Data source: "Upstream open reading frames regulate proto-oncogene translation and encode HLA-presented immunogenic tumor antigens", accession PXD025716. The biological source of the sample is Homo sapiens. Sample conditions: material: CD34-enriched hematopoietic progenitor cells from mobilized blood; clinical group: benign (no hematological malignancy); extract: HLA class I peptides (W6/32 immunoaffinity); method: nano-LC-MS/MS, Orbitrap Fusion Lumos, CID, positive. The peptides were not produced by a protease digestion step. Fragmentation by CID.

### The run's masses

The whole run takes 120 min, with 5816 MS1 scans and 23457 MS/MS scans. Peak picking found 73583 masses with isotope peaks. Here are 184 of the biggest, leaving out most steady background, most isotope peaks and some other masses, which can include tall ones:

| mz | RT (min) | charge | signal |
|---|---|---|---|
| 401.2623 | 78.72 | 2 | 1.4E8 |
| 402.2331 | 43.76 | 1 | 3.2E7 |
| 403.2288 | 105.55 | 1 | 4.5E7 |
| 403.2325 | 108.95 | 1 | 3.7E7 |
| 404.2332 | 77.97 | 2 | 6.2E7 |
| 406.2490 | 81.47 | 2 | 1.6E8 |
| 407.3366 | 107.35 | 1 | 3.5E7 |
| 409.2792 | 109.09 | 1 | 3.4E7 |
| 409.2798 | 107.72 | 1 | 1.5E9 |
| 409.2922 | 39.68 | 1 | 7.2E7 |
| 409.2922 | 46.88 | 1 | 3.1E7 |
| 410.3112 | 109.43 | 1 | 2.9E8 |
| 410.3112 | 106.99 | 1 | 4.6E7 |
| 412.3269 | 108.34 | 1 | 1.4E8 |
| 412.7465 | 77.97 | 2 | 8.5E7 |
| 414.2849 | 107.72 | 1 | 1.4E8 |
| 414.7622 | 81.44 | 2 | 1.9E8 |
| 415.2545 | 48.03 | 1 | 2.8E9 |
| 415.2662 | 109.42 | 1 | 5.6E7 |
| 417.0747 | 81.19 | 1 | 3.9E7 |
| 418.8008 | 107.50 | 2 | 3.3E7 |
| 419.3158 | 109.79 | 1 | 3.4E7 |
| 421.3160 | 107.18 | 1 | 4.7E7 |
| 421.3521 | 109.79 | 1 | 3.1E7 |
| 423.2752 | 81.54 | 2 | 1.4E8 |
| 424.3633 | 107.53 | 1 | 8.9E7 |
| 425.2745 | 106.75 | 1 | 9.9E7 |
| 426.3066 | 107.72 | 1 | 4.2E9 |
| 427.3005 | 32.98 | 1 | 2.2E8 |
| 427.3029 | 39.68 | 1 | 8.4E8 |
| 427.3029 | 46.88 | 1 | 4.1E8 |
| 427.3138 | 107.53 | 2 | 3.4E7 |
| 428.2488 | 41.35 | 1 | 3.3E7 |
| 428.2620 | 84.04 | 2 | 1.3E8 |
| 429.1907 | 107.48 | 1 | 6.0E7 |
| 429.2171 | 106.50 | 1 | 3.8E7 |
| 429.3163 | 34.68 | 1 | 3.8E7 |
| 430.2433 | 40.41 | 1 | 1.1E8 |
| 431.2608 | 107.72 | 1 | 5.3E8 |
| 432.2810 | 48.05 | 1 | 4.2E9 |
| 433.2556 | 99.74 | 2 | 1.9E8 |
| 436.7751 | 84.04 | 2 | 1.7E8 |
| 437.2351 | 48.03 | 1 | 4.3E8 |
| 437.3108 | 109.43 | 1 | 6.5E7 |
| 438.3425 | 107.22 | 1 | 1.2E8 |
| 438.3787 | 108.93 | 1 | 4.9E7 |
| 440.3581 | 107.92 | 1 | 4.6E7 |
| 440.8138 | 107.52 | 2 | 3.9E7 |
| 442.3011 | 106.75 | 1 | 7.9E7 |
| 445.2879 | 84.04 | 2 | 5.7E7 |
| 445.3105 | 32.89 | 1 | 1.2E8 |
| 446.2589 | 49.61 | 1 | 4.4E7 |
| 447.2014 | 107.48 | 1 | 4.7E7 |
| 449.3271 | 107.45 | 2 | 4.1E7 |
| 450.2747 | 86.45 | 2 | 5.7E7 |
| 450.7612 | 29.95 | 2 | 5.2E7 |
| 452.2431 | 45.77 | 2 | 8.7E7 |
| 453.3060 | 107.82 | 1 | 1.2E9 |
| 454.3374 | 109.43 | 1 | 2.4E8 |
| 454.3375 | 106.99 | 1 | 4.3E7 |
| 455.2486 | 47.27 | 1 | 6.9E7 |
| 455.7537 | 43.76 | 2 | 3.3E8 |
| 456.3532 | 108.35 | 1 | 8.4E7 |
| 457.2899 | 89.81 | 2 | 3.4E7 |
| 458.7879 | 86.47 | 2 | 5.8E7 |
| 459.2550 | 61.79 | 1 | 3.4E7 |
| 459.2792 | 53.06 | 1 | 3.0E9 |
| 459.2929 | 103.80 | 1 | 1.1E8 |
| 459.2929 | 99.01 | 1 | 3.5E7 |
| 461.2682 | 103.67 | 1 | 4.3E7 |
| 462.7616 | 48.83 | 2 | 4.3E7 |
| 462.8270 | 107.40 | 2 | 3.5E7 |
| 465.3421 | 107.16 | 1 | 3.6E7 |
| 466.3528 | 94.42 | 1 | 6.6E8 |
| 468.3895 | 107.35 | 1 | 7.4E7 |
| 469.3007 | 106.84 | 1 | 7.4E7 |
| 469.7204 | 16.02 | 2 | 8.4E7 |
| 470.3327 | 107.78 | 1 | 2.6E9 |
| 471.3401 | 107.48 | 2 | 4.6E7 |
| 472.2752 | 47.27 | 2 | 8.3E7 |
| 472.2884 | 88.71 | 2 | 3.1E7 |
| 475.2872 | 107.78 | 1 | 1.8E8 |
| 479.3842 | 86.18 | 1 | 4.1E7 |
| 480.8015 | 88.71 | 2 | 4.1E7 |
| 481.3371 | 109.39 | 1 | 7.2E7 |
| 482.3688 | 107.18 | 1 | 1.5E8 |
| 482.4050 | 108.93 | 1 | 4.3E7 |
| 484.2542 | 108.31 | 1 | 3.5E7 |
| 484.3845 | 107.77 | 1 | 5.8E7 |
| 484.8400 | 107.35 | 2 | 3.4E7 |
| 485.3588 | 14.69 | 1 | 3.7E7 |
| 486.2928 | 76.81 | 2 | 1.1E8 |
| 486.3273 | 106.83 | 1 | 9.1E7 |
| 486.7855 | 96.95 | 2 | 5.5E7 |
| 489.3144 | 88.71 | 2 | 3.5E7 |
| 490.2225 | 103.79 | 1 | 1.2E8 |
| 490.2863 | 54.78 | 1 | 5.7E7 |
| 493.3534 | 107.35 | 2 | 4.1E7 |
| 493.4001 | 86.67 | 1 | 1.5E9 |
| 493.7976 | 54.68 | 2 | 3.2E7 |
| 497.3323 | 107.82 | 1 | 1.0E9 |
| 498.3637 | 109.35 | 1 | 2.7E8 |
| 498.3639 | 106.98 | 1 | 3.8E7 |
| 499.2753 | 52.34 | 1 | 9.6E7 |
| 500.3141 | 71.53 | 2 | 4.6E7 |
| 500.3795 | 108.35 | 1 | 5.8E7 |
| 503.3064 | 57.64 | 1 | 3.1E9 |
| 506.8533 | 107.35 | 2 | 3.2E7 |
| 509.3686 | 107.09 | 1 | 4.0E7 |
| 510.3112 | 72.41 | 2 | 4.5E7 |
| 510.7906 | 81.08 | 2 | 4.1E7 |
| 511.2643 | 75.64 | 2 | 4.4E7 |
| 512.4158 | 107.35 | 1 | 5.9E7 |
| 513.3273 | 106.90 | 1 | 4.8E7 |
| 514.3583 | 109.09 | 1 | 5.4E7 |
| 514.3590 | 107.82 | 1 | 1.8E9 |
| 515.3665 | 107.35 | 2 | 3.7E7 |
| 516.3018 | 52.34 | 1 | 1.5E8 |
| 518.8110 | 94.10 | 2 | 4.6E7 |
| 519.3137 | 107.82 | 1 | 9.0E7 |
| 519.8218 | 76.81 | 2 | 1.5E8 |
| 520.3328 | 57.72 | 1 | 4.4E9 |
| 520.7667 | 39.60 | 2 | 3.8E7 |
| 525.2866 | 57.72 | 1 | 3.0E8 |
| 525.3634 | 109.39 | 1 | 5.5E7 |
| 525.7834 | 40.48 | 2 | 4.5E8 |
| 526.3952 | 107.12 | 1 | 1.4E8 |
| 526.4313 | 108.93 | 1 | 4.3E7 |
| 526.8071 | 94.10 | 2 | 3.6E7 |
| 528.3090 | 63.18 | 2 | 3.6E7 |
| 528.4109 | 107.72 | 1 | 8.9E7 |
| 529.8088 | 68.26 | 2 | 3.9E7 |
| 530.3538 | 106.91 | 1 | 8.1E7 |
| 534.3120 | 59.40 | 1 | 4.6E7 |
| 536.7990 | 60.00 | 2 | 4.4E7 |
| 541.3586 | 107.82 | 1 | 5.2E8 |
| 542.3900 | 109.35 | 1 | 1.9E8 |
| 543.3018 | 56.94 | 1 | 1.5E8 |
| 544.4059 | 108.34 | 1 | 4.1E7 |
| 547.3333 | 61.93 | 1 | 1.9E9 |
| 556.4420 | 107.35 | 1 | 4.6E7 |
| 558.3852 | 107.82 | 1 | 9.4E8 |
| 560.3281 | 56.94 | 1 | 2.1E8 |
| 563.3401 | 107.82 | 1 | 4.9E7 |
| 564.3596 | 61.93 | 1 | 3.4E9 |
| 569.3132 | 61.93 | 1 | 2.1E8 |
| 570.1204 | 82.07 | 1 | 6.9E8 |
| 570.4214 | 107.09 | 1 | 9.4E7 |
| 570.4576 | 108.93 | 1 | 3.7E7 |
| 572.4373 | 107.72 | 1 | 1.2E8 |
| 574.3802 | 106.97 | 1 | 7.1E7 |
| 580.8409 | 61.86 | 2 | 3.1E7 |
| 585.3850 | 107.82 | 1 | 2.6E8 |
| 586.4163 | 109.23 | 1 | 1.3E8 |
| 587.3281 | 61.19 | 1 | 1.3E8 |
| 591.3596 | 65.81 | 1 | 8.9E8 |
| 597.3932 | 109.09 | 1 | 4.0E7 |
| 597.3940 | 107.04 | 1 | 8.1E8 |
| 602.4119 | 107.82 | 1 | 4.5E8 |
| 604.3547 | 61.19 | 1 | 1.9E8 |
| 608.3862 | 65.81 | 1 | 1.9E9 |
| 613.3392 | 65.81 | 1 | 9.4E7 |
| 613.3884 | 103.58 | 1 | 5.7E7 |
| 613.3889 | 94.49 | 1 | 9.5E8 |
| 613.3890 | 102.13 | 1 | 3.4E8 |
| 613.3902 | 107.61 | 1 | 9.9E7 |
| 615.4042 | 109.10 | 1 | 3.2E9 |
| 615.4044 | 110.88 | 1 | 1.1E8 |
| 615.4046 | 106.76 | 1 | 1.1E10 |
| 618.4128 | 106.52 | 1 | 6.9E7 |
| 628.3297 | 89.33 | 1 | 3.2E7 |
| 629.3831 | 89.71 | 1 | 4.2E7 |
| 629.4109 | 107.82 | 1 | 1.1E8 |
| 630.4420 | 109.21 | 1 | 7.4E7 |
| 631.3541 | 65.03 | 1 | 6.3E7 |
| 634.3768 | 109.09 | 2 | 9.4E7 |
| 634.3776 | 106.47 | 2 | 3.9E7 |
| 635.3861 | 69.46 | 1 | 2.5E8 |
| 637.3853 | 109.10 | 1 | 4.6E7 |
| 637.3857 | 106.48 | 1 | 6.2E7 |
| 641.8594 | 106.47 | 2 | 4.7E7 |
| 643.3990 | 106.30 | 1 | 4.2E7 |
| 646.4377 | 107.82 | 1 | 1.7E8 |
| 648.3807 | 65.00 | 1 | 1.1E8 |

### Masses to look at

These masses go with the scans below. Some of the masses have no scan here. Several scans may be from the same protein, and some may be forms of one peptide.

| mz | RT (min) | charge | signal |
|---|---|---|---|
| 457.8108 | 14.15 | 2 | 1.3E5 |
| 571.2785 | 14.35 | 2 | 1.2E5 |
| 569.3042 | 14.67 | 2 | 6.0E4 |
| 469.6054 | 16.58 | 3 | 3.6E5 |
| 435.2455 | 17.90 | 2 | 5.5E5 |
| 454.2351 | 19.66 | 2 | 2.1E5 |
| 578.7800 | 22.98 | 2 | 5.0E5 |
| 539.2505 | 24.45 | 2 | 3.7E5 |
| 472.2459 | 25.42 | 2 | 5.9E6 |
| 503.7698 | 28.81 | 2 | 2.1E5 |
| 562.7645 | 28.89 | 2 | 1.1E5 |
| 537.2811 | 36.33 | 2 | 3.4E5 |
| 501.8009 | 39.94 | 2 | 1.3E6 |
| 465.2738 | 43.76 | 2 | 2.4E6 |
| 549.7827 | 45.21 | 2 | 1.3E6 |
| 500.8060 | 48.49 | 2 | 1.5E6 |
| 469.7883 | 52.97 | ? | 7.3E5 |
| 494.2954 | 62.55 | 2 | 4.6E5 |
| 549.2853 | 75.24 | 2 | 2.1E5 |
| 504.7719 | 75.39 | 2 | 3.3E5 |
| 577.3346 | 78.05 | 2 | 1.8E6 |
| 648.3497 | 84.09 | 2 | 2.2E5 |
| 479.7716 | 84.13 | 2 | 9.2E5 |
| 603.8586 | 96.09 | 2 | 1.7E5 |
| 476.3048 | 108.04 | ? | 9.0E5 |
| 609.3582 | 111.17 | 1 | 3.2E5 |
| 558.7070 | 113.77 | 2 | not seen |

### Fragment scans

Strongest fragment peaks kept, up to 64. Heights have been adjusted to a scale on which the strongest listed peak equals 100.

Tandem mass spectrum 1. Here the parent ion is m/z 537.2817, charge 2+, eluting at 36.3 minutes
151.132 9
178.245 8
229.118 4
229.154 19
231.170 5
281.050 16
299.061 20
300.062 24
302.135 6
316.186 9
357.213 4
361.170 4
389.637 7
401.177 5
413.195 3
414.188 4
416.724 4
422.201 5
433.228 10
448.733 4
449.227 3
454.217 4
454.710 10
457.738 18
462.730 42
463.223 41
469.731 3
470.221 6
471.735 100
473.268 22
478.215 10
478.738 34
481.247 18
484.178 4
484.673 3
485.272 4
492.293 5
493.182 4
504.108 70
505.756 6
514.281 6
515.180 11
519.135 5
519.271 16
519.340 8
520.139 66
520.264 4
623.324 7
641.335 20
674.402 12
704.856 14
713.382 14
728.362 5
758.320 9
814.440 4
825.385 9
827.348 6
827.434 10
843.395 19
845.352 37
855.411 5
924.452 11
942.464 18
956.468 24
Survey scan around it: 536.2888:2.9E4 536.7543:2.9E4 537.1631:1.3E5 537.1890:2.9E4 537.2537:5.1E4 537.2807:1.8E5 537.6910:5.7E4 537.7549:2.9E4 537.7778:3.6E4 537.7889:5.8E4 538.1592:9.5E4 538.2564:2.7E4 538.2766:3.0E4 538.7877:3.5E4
Fragment assignments:
231.170: y2
302.135: int. SDV
413.195: b7-18(2+)
422.201: b7(2+)
433.228: y4
462.730: b8-18(2+)
463.223: b8-17(2+)
471.735: b8(2+)
623.324: b5-18
641.335: b5
728.362: b6
825.385: b7-18
843.395: b7
924.452: b8-18
942.464: b8
Rank 1: ERNLQSDVL
Certainty: 99%
Source protein: ATP-dependent DNA/RNA helicase DHX36 (DHX36, Q9H2U1)
Probable second peptide in the scan: KLDQDLNEV (2+), giving b3 357.213, y3 361.170, b4 485.272, b6 713.382, b8 956.468

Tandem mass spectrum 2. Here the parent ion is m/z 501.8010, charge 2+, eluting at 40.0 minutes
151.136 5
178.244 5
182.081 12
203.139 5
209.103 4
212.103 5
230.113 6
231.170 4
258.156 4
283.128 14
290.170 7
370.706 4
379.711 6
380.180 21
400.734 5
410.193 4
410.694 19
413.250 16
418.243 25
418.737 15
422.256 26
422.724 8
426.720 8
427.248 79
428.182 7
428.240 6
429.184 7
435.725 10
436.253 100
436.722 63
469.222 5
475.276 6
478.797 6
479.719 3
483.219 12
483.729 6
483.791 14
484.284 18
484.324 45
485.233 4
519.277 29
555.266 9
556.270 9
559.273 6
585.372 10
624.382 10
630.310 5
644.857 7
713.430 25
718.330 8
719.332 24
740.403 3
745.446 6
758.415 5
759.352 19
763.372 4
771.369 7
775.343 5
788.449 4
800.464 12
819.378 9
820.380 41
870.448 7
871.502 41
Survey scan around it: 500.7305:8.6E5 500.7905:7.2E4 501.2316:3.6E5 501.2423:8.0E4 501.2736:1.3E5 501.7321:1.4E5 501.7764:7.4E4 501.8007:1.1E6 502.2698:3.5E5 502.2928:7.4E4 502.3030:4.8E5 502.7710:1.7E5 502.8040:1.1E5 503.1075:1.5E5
Fragment assignments:
203.139: y2
212.103: int. TQ-18
230.113: int. TQ
258.156: b2
290.170: y3
400.734: b7(2+)
427.248: b8-18(2+)
436.253: b8(2+)
484.324: b4
519.277: y5
585.372: b5
713.430: b6
745.446: y7
800.464: b7
871.502: b8
Rank 1: TRLITQSAL
Certainty: 99%
Source protein: Sodium channel modifier 1 (SCNM1, Q9BWG6)

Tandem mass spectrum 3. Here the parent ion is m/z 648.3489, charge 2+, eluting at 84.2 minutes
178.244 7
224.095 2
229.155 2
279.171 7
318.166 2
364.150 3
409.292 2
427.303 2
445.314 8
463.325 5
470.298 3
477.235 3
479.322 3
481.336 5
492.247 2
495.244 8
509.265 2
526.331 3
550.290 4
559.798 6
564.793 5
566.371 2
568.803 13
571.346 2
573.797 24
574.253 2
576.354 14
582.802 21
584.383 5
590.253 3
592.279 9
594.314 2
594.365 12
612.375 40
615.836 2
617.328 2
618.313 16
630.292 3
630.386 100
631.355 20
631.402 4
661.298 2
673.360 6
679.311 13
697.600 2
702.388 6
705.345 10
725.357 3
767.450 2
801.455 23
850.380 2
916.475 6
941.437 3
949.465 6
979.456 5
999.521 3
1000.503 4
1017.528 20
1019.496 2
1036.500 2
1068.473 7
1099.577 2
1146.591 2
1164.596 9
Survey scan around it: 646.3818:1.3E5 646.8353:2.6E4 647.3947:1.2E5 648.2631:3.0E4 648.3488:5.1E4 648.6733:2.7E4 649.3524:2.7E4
Fragment assignments:
279.171: y2
364.150: int. DTF
470.298: b4
477.235: y4-18
495.244: y4
509.265: b9(2+)
571.346: b5
573.797: b10-18(2+)
582.802: b10(2+)
594.314: y5
702.388: b6
725.357: y6
801.455: b7
916.475: b8
941.437: y8
999.521: b9-18
1000.503: b9-17
1017.528: b9
1036.500: y9-18
1146.591: b10-18
1164.596: b10
Rank 1: KLLDTMVDTFL
Certainty: 99%
Source protein: Polyamine-modulated factor 1 (PMF1, Q6P1K2)
Probable second peptide in the scan: SLM(+15.99)PFSPYEPL (2+), giving y2 229.155, b5 592.279, y5 618.313, b6 679.311, y6 705.345, y8 949.465, b9 1068.473

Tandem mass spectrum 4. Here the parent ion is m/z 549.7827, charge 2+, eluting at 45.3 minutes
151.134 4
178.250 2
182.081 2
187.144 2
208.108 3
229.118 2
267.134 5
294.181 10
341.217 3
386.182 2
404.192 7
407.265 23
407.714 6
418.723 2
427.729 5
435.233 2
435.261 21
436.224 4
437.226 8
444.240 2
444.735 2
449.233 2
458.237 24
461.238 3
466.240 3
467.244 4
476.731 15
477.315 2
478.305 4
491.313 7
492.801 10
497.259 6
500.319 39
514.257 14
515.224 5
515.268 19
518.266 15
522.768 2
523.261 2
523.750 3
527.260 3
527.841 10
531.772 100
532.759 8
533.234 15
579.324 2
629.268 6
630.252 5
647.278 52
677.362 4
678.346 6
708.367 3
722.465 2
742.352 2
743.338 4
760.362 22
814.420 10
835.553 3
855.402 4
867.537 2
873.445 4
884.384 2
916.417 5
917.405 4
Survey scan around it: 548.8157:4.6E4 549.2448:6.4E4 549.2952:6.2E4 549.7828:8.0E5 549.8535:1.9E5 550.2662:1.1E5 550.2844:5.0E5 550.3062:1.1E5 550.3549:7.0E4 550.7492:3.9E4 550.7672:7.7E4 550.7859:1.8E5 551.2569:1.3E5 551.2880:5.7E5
Fragment assignments:
208.108: b2-18
267.134: y2
341.217: int. ILN
386.182: y3-18
404.192: y3
407.714: b7-18(2+)
435.261: b4-17
437.226: y7(2+)
458.237: b8-18(2+)
467.244: b8(2+)
515.224: y4-18
533.234: y4
629.268: y5-18
630.252: y5-17
647.278: y5
677.362: b6-18
678.346: b6-17
742.352: y6-18
743.338: y6-17
760.362: y6
814.420: b7-18
873.445: y7
Rank 1: QPILNEHTF
Certainty: 99%
Source protein: Haptoglobin (HP, P00738) (or a close relative)

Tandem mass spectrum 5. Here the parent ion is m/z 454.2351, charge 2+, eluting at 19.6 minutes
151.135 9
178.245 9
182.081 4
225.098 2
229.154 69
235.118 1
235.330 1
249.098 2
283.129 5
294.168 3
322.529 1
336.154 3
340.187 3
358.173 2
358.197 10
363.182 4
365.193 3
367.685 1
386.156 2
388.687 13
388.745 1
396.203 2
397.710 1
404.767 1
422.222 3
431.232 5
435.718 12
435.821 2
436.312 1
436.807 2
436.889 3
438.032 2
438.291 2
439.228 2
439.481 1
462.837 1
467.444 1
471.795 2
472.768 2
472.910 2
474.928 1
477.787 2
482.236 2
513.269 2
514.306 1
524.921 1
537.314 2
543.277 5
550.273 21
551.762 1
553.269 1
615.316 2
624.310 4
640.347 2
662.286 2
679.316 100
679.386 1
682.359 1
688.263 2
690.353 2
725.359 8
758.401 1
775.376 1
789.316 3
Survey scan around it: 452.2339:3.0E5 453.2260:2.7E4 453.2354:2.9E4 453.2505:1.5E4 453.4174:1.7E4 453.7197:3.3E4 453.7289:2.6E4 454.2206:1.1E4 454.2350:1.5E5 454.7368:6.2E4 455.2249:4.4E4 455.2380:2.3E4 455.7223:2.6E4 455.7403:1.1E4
Fragment assignments:
229.154: y2
340.187: y3-18
358.197: y3
365.193: b3
388.687: b7(2+)
543.277: y5
550.273: b5
662.286: b6-17
679.316: b6
Rank 1: HVQGQEPL
Certainty: 99%
Source protein: Polyadenylate-binding protein 1 (PABPC1, P11940) (or a close relative)

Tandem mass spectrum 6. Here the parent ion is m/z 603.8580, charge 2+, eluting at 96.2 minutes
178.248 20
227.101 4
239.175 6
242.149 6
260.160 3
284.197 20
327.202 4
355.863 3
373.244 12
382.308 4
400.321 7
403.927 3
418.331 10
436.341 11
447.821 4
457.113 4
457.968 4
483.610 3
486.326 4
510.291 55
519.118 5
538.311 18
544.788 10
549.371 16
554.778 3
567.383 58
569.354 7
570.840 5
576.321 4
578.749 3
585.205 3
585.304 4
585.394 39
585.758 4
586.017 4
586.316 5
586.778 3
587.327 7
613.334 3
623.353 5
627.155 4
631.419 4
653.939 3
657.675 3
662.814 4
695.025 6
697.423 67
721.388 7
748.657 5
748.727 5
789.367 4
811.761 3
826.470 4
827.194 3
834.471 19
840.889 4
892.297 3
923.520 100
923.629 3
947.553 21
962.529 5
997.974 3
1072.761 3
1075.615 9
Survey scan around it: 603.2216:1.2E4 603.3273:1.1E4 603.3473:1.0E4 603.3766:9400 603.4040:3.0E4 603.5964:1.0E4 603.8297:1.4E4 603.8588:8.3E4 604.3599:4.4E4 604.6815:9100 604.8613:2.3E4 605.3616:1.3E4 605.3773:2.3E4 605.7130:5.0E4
Fragment assignments:
227.101: int. PE
242.149: y2-18
260.160: y2
284.197: b3
373.244: y3
486.326: y4
510.291: b5
697.423: y6
721.388: b7
826.470: y7
834.471: b8
923.520: y8
947.553: b9
1075.615: b10
Rank 1: GLLPEPNILQL
Certainty: 99%
Source protein: Ribonucleoprotein PTB-binding 1 (RAVER1, Q8IY67)

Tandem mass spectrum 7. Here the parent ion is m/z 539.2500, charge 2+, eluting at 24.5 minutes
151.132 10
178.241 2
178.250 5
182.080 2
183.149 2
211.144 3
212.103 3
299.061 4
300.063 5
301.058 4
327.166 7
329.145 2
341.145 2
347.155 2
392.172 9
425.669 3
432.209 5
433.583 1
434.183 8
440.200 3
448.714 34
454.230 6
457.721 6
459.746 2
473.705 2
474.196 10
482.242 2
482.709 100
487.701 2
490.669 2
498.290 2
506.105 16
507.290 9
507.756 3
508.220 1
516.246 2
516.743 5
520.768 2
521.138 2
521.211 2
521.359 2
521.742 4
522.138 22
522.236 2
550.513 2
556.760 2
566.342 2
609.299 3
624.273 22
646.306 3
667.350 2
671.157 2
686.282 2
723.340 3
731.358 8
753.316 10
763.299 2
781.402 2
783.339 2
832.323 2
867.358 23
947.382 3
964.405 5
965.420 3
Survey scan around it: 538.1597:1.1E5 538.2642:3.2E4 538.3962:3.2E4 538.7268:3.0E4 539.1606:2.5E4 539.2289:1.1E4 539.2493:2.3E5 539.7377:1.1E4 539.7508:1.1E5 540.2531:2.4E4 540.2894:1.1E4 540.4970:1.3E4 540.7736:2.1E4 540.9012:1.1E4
Fragment assignments:
182.080: y1
183.149: a2
211.144: b2
212.103: int. PN
341.145: int. PNE
425.669: y7-17(2+)
434.183: y7(2+)
440.200: b8-17(2+)
448.714: b8(2+)
454.230: b4
473.705: y8-18(2+)
474.196: y8-17(2+)
482.709: y8(2+)
624.273: y5
667.350: b6
753.316: y6
781.402: b7
867.358: y7
947.382: y8-17
964.405: y8
Rank 1: LPNEGRNDY
Certainty: 99%
Source protein: Engulfment and cell motility protein 2 (ELMO2, Q96JJ3)

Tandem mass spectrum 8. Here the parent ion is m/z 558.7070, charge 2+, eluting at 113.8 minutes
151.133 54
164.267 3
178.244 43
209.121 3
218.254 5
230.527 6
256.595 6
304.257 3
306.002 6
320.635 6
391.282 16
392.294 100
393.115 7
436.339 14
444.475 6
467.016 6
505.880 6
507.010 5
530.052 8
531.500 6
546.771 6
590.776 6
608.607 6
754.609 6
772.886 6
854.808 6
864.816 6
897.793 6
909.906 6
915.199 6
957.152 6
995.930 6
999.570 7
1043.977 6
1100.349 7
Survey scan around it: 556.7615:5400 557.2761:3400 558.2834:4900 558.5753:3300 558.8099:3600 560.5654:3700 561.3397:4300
Fragment assignments: none made
Rank 1: no peptide assigned

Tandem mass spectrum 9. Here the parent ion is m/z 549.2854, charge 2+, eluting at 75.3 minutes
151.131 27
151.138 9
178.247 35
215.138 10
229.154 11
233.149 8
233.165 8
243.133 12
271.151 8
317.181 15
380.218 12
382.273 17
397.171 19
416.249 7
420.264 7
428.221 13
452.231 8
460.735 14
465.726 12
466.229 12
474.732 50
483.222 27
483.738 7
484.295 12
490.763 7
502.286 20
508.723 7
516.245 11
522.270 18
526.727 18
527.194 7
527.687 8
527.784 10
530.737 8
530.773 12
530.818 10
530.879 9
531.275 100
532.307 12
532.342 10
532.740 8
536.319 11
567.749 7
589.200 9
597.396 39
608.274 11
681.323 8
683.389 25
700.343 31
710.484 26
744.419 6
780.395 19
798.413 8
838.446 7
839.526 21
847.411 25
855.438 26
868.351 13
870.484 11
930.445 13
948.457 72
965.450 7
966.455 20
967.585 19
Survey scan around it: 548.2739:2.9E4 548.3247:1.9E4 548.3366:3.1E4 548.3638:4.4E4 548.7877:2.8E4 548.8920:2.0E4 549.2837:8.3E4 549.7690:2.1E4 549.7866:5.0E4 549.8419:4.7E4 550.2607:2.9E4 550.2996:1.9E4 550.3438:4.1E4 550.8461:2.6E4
Fragment assignments:
215.138: a2
233.149: y2
243.133: b2
380.218: y3
397.171: b4-18
428.221: y7(2+)
474.732: b8-18(2+)
483.738: b8(2+)
536.319: y4
683.389: y5
700.343: b6-18
780.395: y6-18
798.413: y6
847.411: b7-18
855.438: y7
948.457: b8-18
Rank 1: ELGDFRFTL
Certainty: 99%
Source protein: Mannosyl-oligosaccharide glucosidase (MOGS, Q13724)
Probable second peptide in the scan: KLIEILEQL (2+), giving y4 502.286, b5 597.396, b6 710.484, b7 839.526, b8 967.585

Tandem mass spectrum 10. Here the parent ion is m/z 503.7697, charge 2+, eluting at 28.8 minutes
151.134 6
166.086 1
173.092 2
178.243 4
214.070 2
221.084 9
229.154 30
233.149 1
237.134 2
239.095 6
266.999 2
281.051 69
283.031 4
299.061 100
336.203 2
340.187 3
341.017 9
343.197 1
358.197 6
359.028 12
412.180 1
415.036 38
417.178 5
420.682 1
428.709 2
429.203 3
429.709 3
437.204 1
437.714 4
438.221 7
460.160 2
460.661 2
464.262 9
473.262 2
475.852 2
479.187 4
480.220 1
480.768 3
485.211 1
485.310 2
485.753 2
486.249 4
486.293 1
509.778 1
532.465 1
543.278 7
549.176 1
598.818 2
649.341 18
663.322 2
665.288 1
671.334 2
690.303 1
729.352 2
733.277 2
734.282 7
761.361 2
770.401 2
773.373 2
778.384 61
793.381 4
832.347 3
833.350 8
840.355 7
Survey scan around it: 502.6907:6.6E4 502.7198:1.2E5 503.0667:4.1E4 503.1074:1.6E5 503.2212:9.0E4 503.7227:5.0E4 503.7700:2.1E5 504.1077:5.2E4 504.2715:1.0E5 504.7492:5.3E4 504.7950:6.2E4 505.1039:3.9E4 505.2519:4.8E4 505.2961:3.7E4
Against scan 5, this peptide measures about 99.07 Da heavier. Shared peaks include that scan's y2, y3 and y5. Shifted by that mass, divided by the ion's charge: scan 5's b3 to 464.262 (b4 here), b5 to 649.341 (b6 here), b6 to 778.384 (b7 here), b7(2+) to 438.221 (b8(2+) here).
Fragment assignments:
229.154: y2
237.134: b2
336.203: b3
340.187: y3-18
358.197: y3
412.180: int. GQEP
429.709: b8-17(2+)
438.221: b8(2+)
464.262: b4
543.278: y5
649.341: b6
671.334: y6
761.361: b7-17
770.401: y7
778.384: b7
Rank 1: VHVQGQEPL
Certainty: 99%
Source protein: Polyadenylate-binding protein 1 (PABPC1, P11940) (or a close relative)

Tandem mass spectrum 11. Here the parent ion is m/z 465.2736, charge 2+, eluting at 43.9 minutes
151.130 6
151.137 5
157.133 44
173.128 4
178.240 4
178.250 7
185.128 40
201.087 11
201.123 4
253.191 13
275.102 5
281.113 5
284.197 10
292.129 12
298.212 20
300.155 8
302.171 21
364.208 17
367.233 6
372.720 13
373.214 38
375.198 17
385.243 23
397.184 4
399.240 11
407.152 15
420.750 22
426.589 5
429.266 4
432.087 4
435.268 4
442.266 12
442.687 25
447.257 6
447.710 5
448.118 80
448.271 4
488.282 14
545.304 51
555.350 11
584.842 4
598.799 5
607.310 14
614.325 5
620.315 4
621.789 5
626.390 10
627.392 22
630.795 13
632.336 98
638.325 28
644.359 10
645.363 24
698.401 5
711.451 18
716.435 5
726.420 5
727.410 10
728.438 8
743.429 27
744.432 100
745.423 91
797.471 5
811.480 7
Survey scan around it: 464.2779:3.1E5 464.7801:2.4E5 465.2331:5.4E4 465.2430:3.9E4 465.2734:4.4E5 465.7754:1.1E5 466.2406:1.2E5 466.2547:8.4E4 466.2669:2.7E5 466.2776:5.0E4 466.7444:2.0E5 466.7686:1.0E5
Fragment assignments:
157.133: a2
173.128: int. LS-28
185.128: b2
201.087: y2-18
201.123: int. LS
298.212: b3
364.208: y7-18(2+)
367.233: b4-18
373.214: y7(2+)
375.198: y3
385.243: b4
420.750: b8(2+)
442.266: b5
488.282: y4
545.304: y5
555.350: b6
614.325: y6-18
632.336: y6
711.451: b7
727.410: y7-18
745.423: y7
Rank 1: ALLSGLREA
Certainty: 99%
Source protein: Lysine-specific histone demethylase 1A (KDM1A, O60341)
Probable second peptide in the scan: AIVDKVPSV (2+), giving b3 284.197, y3 302.171, b6 626.390, y6 644.359, y7 743.429

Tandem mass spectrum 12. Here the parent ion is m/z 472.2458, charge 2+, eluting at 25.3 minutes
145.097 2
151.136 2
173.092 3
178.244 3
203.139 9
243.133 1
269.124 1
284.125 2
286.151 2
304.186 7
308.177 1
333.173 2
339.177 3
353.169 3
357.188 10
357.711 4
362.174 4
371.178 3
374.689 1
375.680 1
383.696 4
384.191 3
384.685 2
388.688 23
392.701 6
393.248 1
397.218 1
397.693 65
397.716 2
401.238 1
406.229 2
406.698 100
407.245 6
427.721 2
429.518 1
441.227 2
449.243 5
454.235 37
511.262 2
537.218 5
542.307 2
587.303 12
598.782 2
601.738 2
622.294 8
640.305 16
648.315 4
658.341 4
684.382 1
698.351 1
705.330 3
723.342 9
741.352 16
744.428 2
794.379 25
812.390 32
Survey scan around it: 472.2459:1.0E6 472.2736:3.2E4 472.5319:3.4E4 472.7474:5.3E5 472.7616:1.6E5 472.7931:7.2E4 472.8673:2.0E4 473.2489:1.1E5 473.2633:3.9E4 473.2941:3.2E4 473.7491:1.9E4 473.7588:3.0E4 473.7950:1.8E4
Fragment assignments:
145.097: int. TA-28
173.092: int. TA
203.139: y2
269.124: b2-17
284.125: int. PGE
286.151: b2
304.186: y3
339.177: b3-18
357.188: b3
362.174: b7-18(2+)
371.178: b7(2+)
397.693: b8-18(2+)
406.698: b8(2+)
511.262: b5
587.303: y6
622.294: b6-18
640.305: b6
658.341: y7
723.342: b7-18
741.352: b7
794.379: b8-18
812.390: b8
Rank 1: ERAPGETAL
Certainty: 99%
Source protein: E3 ubiquitin-protein ligase HECTD1 (HECTD1, Q9ULT8)

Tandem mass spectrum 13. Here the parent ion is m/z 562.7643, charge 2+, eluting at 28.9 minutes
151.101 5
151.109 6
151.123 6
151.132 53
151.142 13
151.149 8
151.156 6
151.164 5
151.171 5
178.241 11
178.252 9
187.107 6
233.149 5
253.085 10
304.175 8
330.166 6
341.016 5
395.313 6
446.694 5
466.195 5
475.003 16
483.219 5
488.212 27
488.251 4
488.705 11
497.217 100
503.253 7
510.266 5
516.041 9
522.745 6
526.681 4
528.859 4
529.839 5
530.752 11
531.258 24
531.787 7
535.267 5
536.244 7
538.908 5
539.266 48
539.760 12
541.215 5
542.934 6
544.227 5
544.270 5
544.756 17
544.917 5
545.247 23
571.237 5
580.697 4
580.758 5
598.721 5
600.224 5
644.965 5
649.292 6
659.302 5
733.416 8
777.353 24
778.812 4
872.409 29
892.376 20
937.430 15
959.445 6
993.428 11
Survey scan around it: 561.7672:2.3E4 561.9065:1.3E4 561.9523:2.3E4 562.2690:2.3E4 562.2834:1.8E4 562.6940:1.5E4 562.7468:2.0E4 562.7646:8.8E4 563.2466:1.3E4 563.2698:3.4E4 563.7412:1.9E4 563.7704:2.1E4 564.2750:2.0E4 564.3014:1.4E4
Fragment assignments:
233.149: y2
304.175: b2
330.166: y3-18
446.694: b7(2+)
488.212: b8-18(2+)
488.705: b8-17(2+)
497.217: b8(2+)
649.292: b5
777.353: b6
892.376: b7
959.445: y8-18
993.428: b8
Rank 1: FREESQDTL
Certainty: 98%
Source protein: C-myc promoter-binding protein (DENND4A, Q7Z401)

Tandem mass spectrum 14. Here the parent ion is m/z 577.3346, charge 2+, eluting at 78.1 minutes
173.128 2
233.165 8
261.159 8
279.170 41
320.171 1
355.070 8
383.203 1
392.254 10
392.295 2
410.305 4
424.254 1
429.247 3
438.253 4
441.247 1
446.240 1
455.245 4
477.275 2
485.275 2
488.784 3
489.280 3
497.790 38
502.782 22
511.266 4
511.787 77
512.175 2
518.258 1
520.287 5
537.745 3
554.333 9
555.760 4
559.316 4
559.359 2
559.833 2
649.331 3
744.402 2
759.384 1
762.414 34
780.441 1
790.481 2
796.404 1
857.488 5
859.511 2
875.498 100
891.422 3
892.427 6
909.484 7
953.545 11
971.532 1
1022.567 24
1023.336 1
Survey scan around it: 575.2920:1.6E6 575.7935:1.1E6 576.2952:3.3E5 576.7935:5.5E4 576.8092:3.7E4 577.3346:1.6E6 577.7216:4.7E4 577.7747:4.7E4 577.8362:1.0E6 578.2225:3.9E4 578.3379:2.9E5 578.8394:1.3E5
Fragment assignments:
173.128: a2
261.159: y2-18
279.170: y2
320.171: int. YR
392.254: y3
429.247: b7-18(2+)
438.253: b7(2+)
477.275: y7(2+)
502.782: b8-18(2+)
511.787: b8(2+)
520.287: b4
649.331: b5
744.402: b6-18
762.414: b6
790.481: y6
857.488: b7-18
875.498: b7
953.545: y7
1022.567: b8
Rank 1: SLYREILFL
Certainty: 99%
Source protein: C-myc promoter-binding protein (DENND4A, Q7Z401) (or a close relative)

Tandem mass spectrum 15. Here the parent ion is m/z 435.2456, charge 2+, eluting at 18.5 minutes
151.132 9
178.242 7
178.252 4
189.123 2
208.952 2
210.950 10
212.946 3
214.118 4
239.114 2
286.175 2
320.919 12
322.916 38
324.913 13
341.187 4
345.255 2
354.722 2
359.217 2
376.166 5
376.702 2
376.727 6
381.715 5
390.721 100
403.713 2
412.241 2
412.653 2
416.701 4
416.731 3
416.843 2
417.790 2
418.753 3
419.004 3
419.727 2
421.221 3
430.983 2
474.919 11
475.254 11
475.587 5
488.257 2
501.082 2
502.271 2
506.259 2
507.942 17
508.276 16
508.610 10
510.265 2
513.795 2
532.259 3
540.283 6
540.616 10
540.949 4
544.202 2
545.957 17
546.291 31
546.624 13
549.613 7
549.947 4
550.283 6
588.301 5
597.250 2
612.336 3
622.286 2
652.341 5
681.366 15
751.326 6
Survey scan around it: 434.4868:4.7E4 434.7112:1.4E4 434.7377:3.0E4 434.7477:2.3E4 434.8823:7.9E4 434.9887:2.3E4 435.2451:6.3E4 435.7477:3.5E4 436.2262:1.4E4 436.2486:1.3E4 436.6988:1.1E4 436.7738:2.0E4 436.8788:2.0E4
Fragment assignments:
189.123: y2
286.175: y3
341.187: b7(2+)
376.702: b8(2+)
612.336: y7
681.366: b7
Rank 1: TRPAASPAV
Certainty: 75%
Runners-up: TRYLFLG, probability 10%
Source protein: CLK4-associating serine/arginine rich protein (CLASRP, Q8N2M8), if the peptide is right

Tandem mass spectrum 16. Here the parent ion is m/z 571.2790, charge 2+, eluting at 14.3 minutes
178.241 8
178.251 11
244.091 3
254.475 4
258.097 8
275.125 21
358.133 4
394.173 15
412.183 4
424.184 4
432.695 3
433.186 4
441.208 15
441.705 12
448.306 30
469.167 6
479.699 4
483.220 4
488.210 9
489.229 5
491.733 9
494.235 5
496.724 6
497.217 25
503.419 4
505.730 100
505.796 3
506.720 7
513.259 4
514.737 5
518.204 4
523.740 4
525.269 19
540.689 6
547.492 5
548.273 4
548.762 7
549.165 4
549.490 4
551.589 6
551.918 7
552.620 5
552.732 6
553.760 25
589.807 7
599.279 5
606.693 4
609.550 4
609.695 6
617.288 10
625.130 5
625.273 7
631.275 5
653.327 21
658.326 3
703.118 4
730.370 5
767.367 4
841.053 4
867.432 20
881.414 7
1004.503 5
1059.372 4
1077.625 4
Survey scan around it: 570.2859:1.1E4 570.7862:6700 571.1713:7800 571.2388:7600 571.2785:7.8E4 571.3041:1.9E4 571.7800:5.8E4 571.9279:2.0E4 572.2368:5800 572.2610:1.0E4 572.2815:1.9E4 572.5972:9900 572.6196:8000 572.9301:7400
Fragment assignments:
244.091: int. NE
275.125: b2
358.133: int. NNE
394.173: b3-18
412.183: b3
432.695: b7-17(2+)
441.208: b7(2+)
489.229: y4
494.235: y8-17(2+)
496.724: b8-18(2+)
497.217: b8-17(2+)
505.730: b8(2+)
525.269: b4
599.279: y5-18
617.288: y5
653.327: b5
730.370: y6
767.367: b6
867.432: y7
881.414: b7
Rank 1: HHHLQNNEL
Certainty: 99%
Source protein: Interferon-related developmental regulator 2 (IFRD2, Q12894)

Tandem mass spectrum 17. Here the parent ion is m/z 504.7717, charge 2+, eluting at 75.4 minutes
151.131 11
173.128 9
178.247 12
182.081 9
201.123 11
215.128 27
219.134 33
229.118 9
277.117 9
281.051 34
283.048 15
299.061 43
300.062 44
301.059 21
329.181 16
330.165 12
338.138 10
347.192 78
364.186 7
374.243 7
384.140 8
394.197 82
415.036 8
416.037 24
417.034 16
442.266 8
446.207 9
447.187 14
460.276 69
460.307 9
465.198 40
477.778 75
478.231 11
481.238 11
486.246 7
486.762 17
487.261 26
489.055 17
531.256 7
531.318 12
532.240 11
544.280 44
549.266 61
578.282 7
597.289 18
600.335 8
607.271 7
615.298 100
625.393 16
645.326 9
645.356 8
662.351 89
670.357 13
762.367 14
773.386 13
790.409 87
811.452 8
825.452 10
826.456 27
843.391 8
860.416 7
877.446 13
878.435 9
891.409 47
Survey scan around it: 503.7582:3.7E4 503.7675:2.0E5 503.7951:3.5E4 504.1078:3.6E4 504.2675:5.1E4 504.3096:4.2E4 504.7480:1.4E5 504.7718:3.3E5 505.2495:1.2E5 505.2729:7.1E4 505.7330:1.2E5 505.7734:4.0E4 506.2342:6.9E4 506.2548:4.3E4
Fragment assignments:
173.128: a2
201.123: b2
219.134: y2
329.181: y3-18
330.165: y3-17
347.192: y3
364.186: b3
442.266: y4-18
460.276: y4
478.231: b4
531.256: b5-18
531.318: y5
532.240: b5-17
549.266: b5
645.326: b6-17
645.356: y6
662.351: b6
773.386: b7-17
790.409: b7
860.416: b8-17
877.446: b8
Rank 1: SLYNALQSL
Certainty: 99%
Source protein: Serine-protein kinase ATM (ATM, Q13315)

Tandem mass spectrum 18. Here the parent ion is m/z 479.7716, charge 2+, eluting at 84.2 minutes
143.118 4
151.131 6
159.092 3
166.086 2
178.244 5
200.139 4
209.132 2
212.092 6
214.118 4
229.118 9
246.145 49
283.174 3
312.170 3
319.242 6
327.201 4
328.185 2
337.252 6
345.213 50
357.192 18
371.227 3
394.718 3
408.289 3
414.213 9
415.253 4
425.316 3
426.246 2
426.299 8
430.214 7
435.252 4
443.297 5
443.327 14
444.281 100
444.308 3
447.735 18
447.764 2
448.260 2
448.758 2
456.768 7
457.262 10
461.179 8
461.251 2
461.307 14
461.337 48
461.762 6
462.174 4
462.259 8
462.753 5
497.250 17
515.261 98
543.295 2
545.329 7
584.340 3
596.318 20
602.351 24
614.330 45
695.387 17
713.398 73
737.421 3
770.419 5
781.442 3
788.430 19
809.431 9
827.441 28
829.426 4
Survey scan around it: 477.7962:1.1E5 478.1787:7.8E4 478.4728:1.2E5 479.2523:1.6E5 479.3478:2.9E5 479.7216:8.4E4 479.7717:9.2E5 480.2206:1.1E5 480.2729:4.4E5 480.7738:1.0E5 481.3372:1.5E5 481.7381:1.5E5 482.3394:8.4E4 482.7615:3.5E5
Fragment assignments:
143.118: a2
159.092: imm(W)
214.118: int. VN
229.118: y2-17
246.145: y2
327.201: y3-18
328.185: y3-17
345.213: y3
357.192: b3
414.213: b4
444.281: y4
497.250: b5-18
515.261: b5
545.329: y5
584.340: y6-18
596.318: b6-18
602.351: y6
614.330: b6
695.387: b7-18
713.398: b7
770.419: y7-18
788.430: y7
809.431: b8-18
827.441: b8
Rank 1: GLWGTVVNI
Certainty: 99%
Source protein: Rotatin (RTTN, Q86VV8)

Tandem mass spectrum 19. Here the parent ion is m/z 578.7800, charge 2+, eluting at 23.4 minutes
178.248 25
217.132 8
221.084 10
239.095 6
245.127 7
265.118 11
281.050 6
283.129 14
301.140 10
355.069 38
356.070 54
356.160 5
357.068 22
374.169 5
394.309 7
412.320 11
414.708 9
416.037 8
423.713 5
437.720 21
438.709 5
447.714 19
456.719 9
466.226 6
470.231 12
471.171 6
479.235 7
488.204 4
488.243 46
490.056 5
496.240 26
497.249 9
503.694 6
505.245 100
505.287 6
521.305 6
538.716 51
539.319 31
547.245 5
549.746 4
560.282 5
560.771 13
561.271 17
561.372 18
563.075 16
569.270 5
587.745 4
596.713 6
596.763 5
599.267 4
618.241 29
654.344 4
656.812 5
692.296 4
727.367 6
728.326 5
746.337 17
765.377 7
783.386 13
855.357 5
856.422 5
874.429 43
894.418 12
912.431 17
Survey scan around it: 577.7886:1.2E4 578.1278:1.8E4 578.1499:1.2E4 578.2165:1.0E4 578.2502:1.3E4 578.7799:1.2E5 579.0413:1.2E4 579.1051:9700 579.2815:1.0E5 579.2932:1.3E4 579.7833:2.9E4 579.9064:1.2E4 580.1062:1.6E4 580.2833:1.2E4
Fragment assignments:
217.132: a2
245.127: b2
265.118: y2-18
283.129: y2
356.160: b3-18
374.169: b3
437.720: b7(2+)
447.714: y7-18(2+)
456.719: y7(2+)
471.171: int. PEED
479.235: b8-18(2+)
488.243: b8(2+)
496.240: y8-18(2+)
505.245: y8(2+)
521.305: y4-18
539.319: y4
599.267: int. PEEDK
618.241: b5
654.344: y5
728.326: b6-18
746.337: b6
765.377: y6-18
783.386: y6
856.422: b7-18
874.429: b7
894.418: y7-18
912.431: y7
Rank 1: FPEEDKKTY
Certainty: 99%
Source protein: NADH dehydrogenase [ubiquinone] 1 subunit C2 (NDUFC2, O95298)

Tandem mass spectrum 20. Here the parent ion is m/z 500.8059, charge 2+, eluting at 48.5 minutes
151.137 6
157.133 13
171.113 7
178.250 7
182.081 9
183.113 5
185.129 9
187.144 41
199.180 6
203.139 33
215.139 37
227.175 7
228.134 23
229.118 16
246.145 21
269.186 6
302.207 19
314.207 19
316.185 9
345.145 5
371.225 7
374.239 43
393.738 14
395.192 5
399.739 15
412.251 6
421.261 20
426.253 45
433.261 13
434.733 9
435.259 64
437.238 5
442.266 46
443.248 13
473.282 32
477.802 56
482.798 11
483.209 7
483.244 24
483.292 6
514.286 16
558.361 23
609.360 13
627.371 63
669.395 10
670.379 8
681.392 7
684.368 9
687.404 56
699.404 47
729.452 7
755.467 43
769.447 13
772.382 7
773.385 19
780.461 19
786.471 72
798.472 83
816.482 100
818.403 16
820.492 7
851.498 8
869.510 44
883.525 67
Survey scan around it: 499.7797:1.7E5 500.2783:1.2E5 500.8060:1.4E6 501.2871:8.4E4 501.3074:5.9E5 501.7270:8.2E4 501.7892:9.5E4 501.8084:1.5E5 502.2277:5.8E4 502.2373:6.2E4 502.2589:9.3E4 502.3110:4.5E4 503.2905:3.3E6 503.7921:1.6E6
Fragment assignments:
157.133: a2
185.129: b2
203.139: y2
302.207: y3
399.739: b8(2+)
426.253: b9-18(2+)
435.259: b9(2+)
681.392: b7-18
699.404: b7
729.452: y7
780.461: b8-18
798.472: b8
816.482: y8
851.498: b9-18
869.510: b9
Rank 1: ALSKEGIVAL
Certainty: 95%
Source protein: T-complex protein 1 subunit zeta (CCT6A, P40227)
Probable second peptide in the scan: TLVEAIKQV (2+), giving b2 215.139, y2 246.145, b3 314.207, y3 374.239, b4 443.248, b5 514.286, y5 558.361, b6 627.371, y6 687.404, b7 755.467, y7 786.471, b8 883.525

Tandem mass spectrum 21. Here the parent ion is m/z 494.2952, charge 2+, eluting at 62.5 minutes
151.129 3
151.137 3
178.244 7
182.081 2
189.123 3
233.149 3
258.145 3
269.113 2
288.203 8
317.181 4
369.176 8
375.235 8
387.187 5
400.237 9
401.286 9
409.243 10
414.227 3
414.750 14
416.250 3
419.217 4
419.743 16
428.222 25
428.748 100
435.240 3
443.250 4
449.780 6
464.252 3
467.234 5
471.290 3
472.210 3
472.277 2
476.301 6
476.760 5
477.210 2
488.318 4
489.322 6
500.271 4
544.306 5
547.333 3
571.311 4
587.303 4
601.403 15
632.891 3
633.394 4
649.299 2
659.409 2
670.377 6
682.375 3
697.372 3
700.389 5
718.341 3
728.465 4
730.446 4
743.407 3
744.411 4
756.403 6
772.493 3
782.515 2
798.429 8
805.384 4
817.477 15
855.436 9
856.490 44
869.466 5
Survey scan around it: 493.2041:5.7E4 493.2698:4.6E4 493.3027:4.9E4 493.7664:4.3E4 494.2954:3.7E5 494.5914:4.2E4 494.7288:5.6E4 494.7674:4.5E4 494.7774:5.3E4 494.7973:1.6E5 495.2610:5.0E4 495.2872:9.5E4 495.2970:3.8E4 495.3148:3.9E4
Fragment assignments:
258.145: b3
288.203: y2
369.176: b4-18
387.187: b4
400.237: y7-18(2+)
401.286: y3
409.243: y7(2+)
419.743: b8-18(2+)
428.748: b8(2+)
443.250: int. LSEI
471.290: y4-17
472.277: a5
488.318: y4
500.271: b5
587.303: b6
601.403: y5
682.375: b7-18
700.389: b7
730.446: y6
817.477: y7
856.490: b8
Rank 1: GLSEISLRL
Certainty: 99%
Source protein: Dedicator of cytokinesis protein 11 (DOCK11, Q5JSL3)

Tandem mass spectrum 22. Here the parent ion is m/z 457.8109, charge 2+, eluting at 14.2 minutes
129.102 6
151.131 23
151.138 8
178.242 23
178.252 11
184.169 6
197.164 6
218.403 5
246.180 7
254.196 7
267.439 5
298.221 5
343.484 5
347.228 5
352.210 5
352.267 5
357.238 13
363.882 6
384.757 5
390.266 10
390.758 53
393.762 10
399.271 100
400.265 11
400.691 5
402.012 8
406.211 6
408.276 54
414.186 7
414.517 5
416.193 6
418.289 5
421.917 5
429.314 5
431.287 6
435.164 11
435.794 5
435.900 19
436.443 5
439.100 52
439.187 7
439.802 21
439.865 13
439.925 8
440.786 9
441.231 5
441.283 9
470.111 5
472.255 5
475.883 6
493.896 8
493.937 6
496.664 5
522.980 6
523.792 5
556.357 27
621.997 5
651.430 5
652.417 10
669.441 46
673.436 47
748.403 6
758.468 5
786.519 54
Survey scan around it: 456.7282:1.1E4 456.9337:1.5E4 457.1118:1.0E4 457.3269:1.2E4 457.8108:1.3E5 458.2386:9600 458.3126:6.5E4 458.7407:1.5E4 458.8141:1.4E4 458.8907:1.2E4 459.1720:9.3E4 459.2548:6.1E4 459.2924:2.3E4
Fragment assignments:
246.180: y2
347.228: y3
384.757: y7-18(2+)
390.266: b7-18(2+)
390.758: b7-17(2+)
393.762: y7(2+)
399.271: b7(2+)
651.430: b6-18
652.417: b6-17
669.441: b6
673.436: y6
786.519: y7
Rank 1: KLARVTKV
Certainty: 99%
Source protein: Small ribosomal subunit protein eS28 (RPS28, P62857)

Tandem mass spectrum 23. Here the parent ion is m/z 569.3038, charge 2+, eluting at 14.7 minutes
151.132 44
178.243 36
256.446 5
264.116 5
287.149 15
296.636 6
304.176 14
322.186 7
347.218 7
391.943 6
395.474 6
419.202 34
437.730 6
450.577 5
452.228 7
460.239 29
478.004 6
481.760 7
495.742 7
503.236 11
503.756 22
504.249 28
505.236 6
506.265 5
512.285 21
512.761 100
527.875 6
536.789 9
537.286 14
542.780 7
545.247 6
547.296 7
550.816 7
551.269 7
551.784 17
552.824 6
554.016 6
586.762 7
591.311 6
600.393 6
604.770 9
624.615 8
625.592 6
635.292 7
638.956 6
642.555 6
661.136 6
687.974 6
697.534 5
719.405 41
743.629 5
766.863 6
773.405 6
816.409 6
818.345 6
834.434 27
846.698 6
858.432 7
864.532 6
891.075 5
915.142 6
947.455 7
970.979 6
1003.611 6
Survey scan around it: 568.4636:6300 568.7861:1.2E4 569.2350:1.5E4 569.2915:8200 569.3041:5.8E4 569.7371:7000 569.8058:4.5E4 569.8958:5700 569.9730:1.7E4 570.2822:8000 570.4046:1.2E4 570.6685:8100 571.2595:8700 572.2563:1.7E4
Fragment assignments:
287.149: b2-17
304.176: b2
419.202: b3
460.239: b7(2+)
503.756: b8(2+)
547.296: b4
591.311: y5
719.405: y6
773.405: b6-17
816.409: y7-18
834.434: y7
Rank 1: FRDKSRESL
Certainty: 99%
Source protein: Transcription factor 7-like 2 (TCF7L2, Q9NQB0)

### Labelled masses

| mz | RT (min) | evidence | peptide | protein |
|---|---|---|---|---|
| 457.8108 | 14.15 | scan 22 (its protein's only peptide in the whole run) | KLARVTKV | RPS28 (rests on one peptide) |
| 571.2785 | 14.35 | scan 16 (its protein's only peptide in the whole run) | HHHLQNNEL | IFRD2 (rests on one peptide) |
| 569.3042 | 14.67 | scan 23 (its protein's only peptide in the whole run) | FRDKSRESL | TCF7L2 (rests on one peptide) |
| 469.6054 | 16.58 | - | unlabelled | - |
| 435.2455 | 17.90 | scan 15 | TRPAASPAV (uncertain) | CLASRP, if the peptide is right |
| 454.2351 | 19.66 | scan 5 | HVQGQEPL | PABPC1 (or a close relative) |
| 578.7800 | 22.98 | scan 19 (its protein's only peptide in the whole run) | FPEEDKKTY | NDUFC2 (rests on one peptide) |
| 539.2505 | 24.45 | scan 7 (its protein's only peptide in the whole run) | LPNEGRNDY | ELMO2 (rests on one peptide) |
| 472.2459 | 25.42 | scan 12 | ERAPGETAL | HECTD1 |
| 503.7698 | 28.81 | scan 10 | VHVQGQEPL | PABPC1 (or a close relative) |
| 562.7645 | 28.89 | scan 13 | FREESQDTL | DENND4A |
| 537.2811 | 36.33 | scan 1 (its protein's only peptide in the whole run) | ERNLQSDVL | DHX36 (rests on one peptide) |
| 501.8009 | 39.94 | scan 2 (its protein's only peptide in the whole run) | TRLITQSAL | SCNM1 (rests on one peptide) |
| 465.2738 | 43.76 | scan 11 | ALLSGLREA | KDM1A |
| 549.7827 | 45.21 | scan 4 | QPILNEHTF | HP (or a close relative) |
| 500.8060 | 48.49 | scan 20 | ALSKEGIVAL | CCT6A |
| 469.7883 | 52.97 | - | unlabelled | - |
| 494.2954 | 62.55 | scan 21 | GLSEISLRL | DOCK11 |
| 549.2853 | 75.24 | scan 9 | ELGDFRFTL | MOGS |
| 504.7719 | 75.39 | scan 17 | SLYNALQSL | ATM |
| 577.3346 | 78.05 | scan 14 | SLYREILFL | DENND4A (or a close relative) |
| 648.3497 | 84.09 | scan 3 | KLLDTMVDTFL | PMF1 |
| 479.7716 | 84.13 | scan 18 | GLWGTVVNI | RTTN |
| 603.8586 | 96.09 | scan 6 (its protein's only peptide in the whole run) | GLLPEPNILQL | RAVER1 (rests on one peptide) |
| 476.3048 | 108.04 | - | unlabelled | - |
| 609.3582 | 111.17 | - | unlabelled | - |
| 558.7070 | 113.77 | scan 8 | unlabelled | - |

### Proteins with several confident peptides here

- Scans 5 and 10: 2 peptides of Polyadenylate-binding protein 1 (PABPC1, P11940). These scans cover residues 537-545 of its 636 residues. Each could also come from a close relative.
- Scans 13 and 14: 2 peptides of C-myc promoter-binding protein (DENND4A, Q7Z401). These scans cover residues 1291-1299 and 1798-1806 of its 1863 residues. 1 of the peptides could also come from a close relative.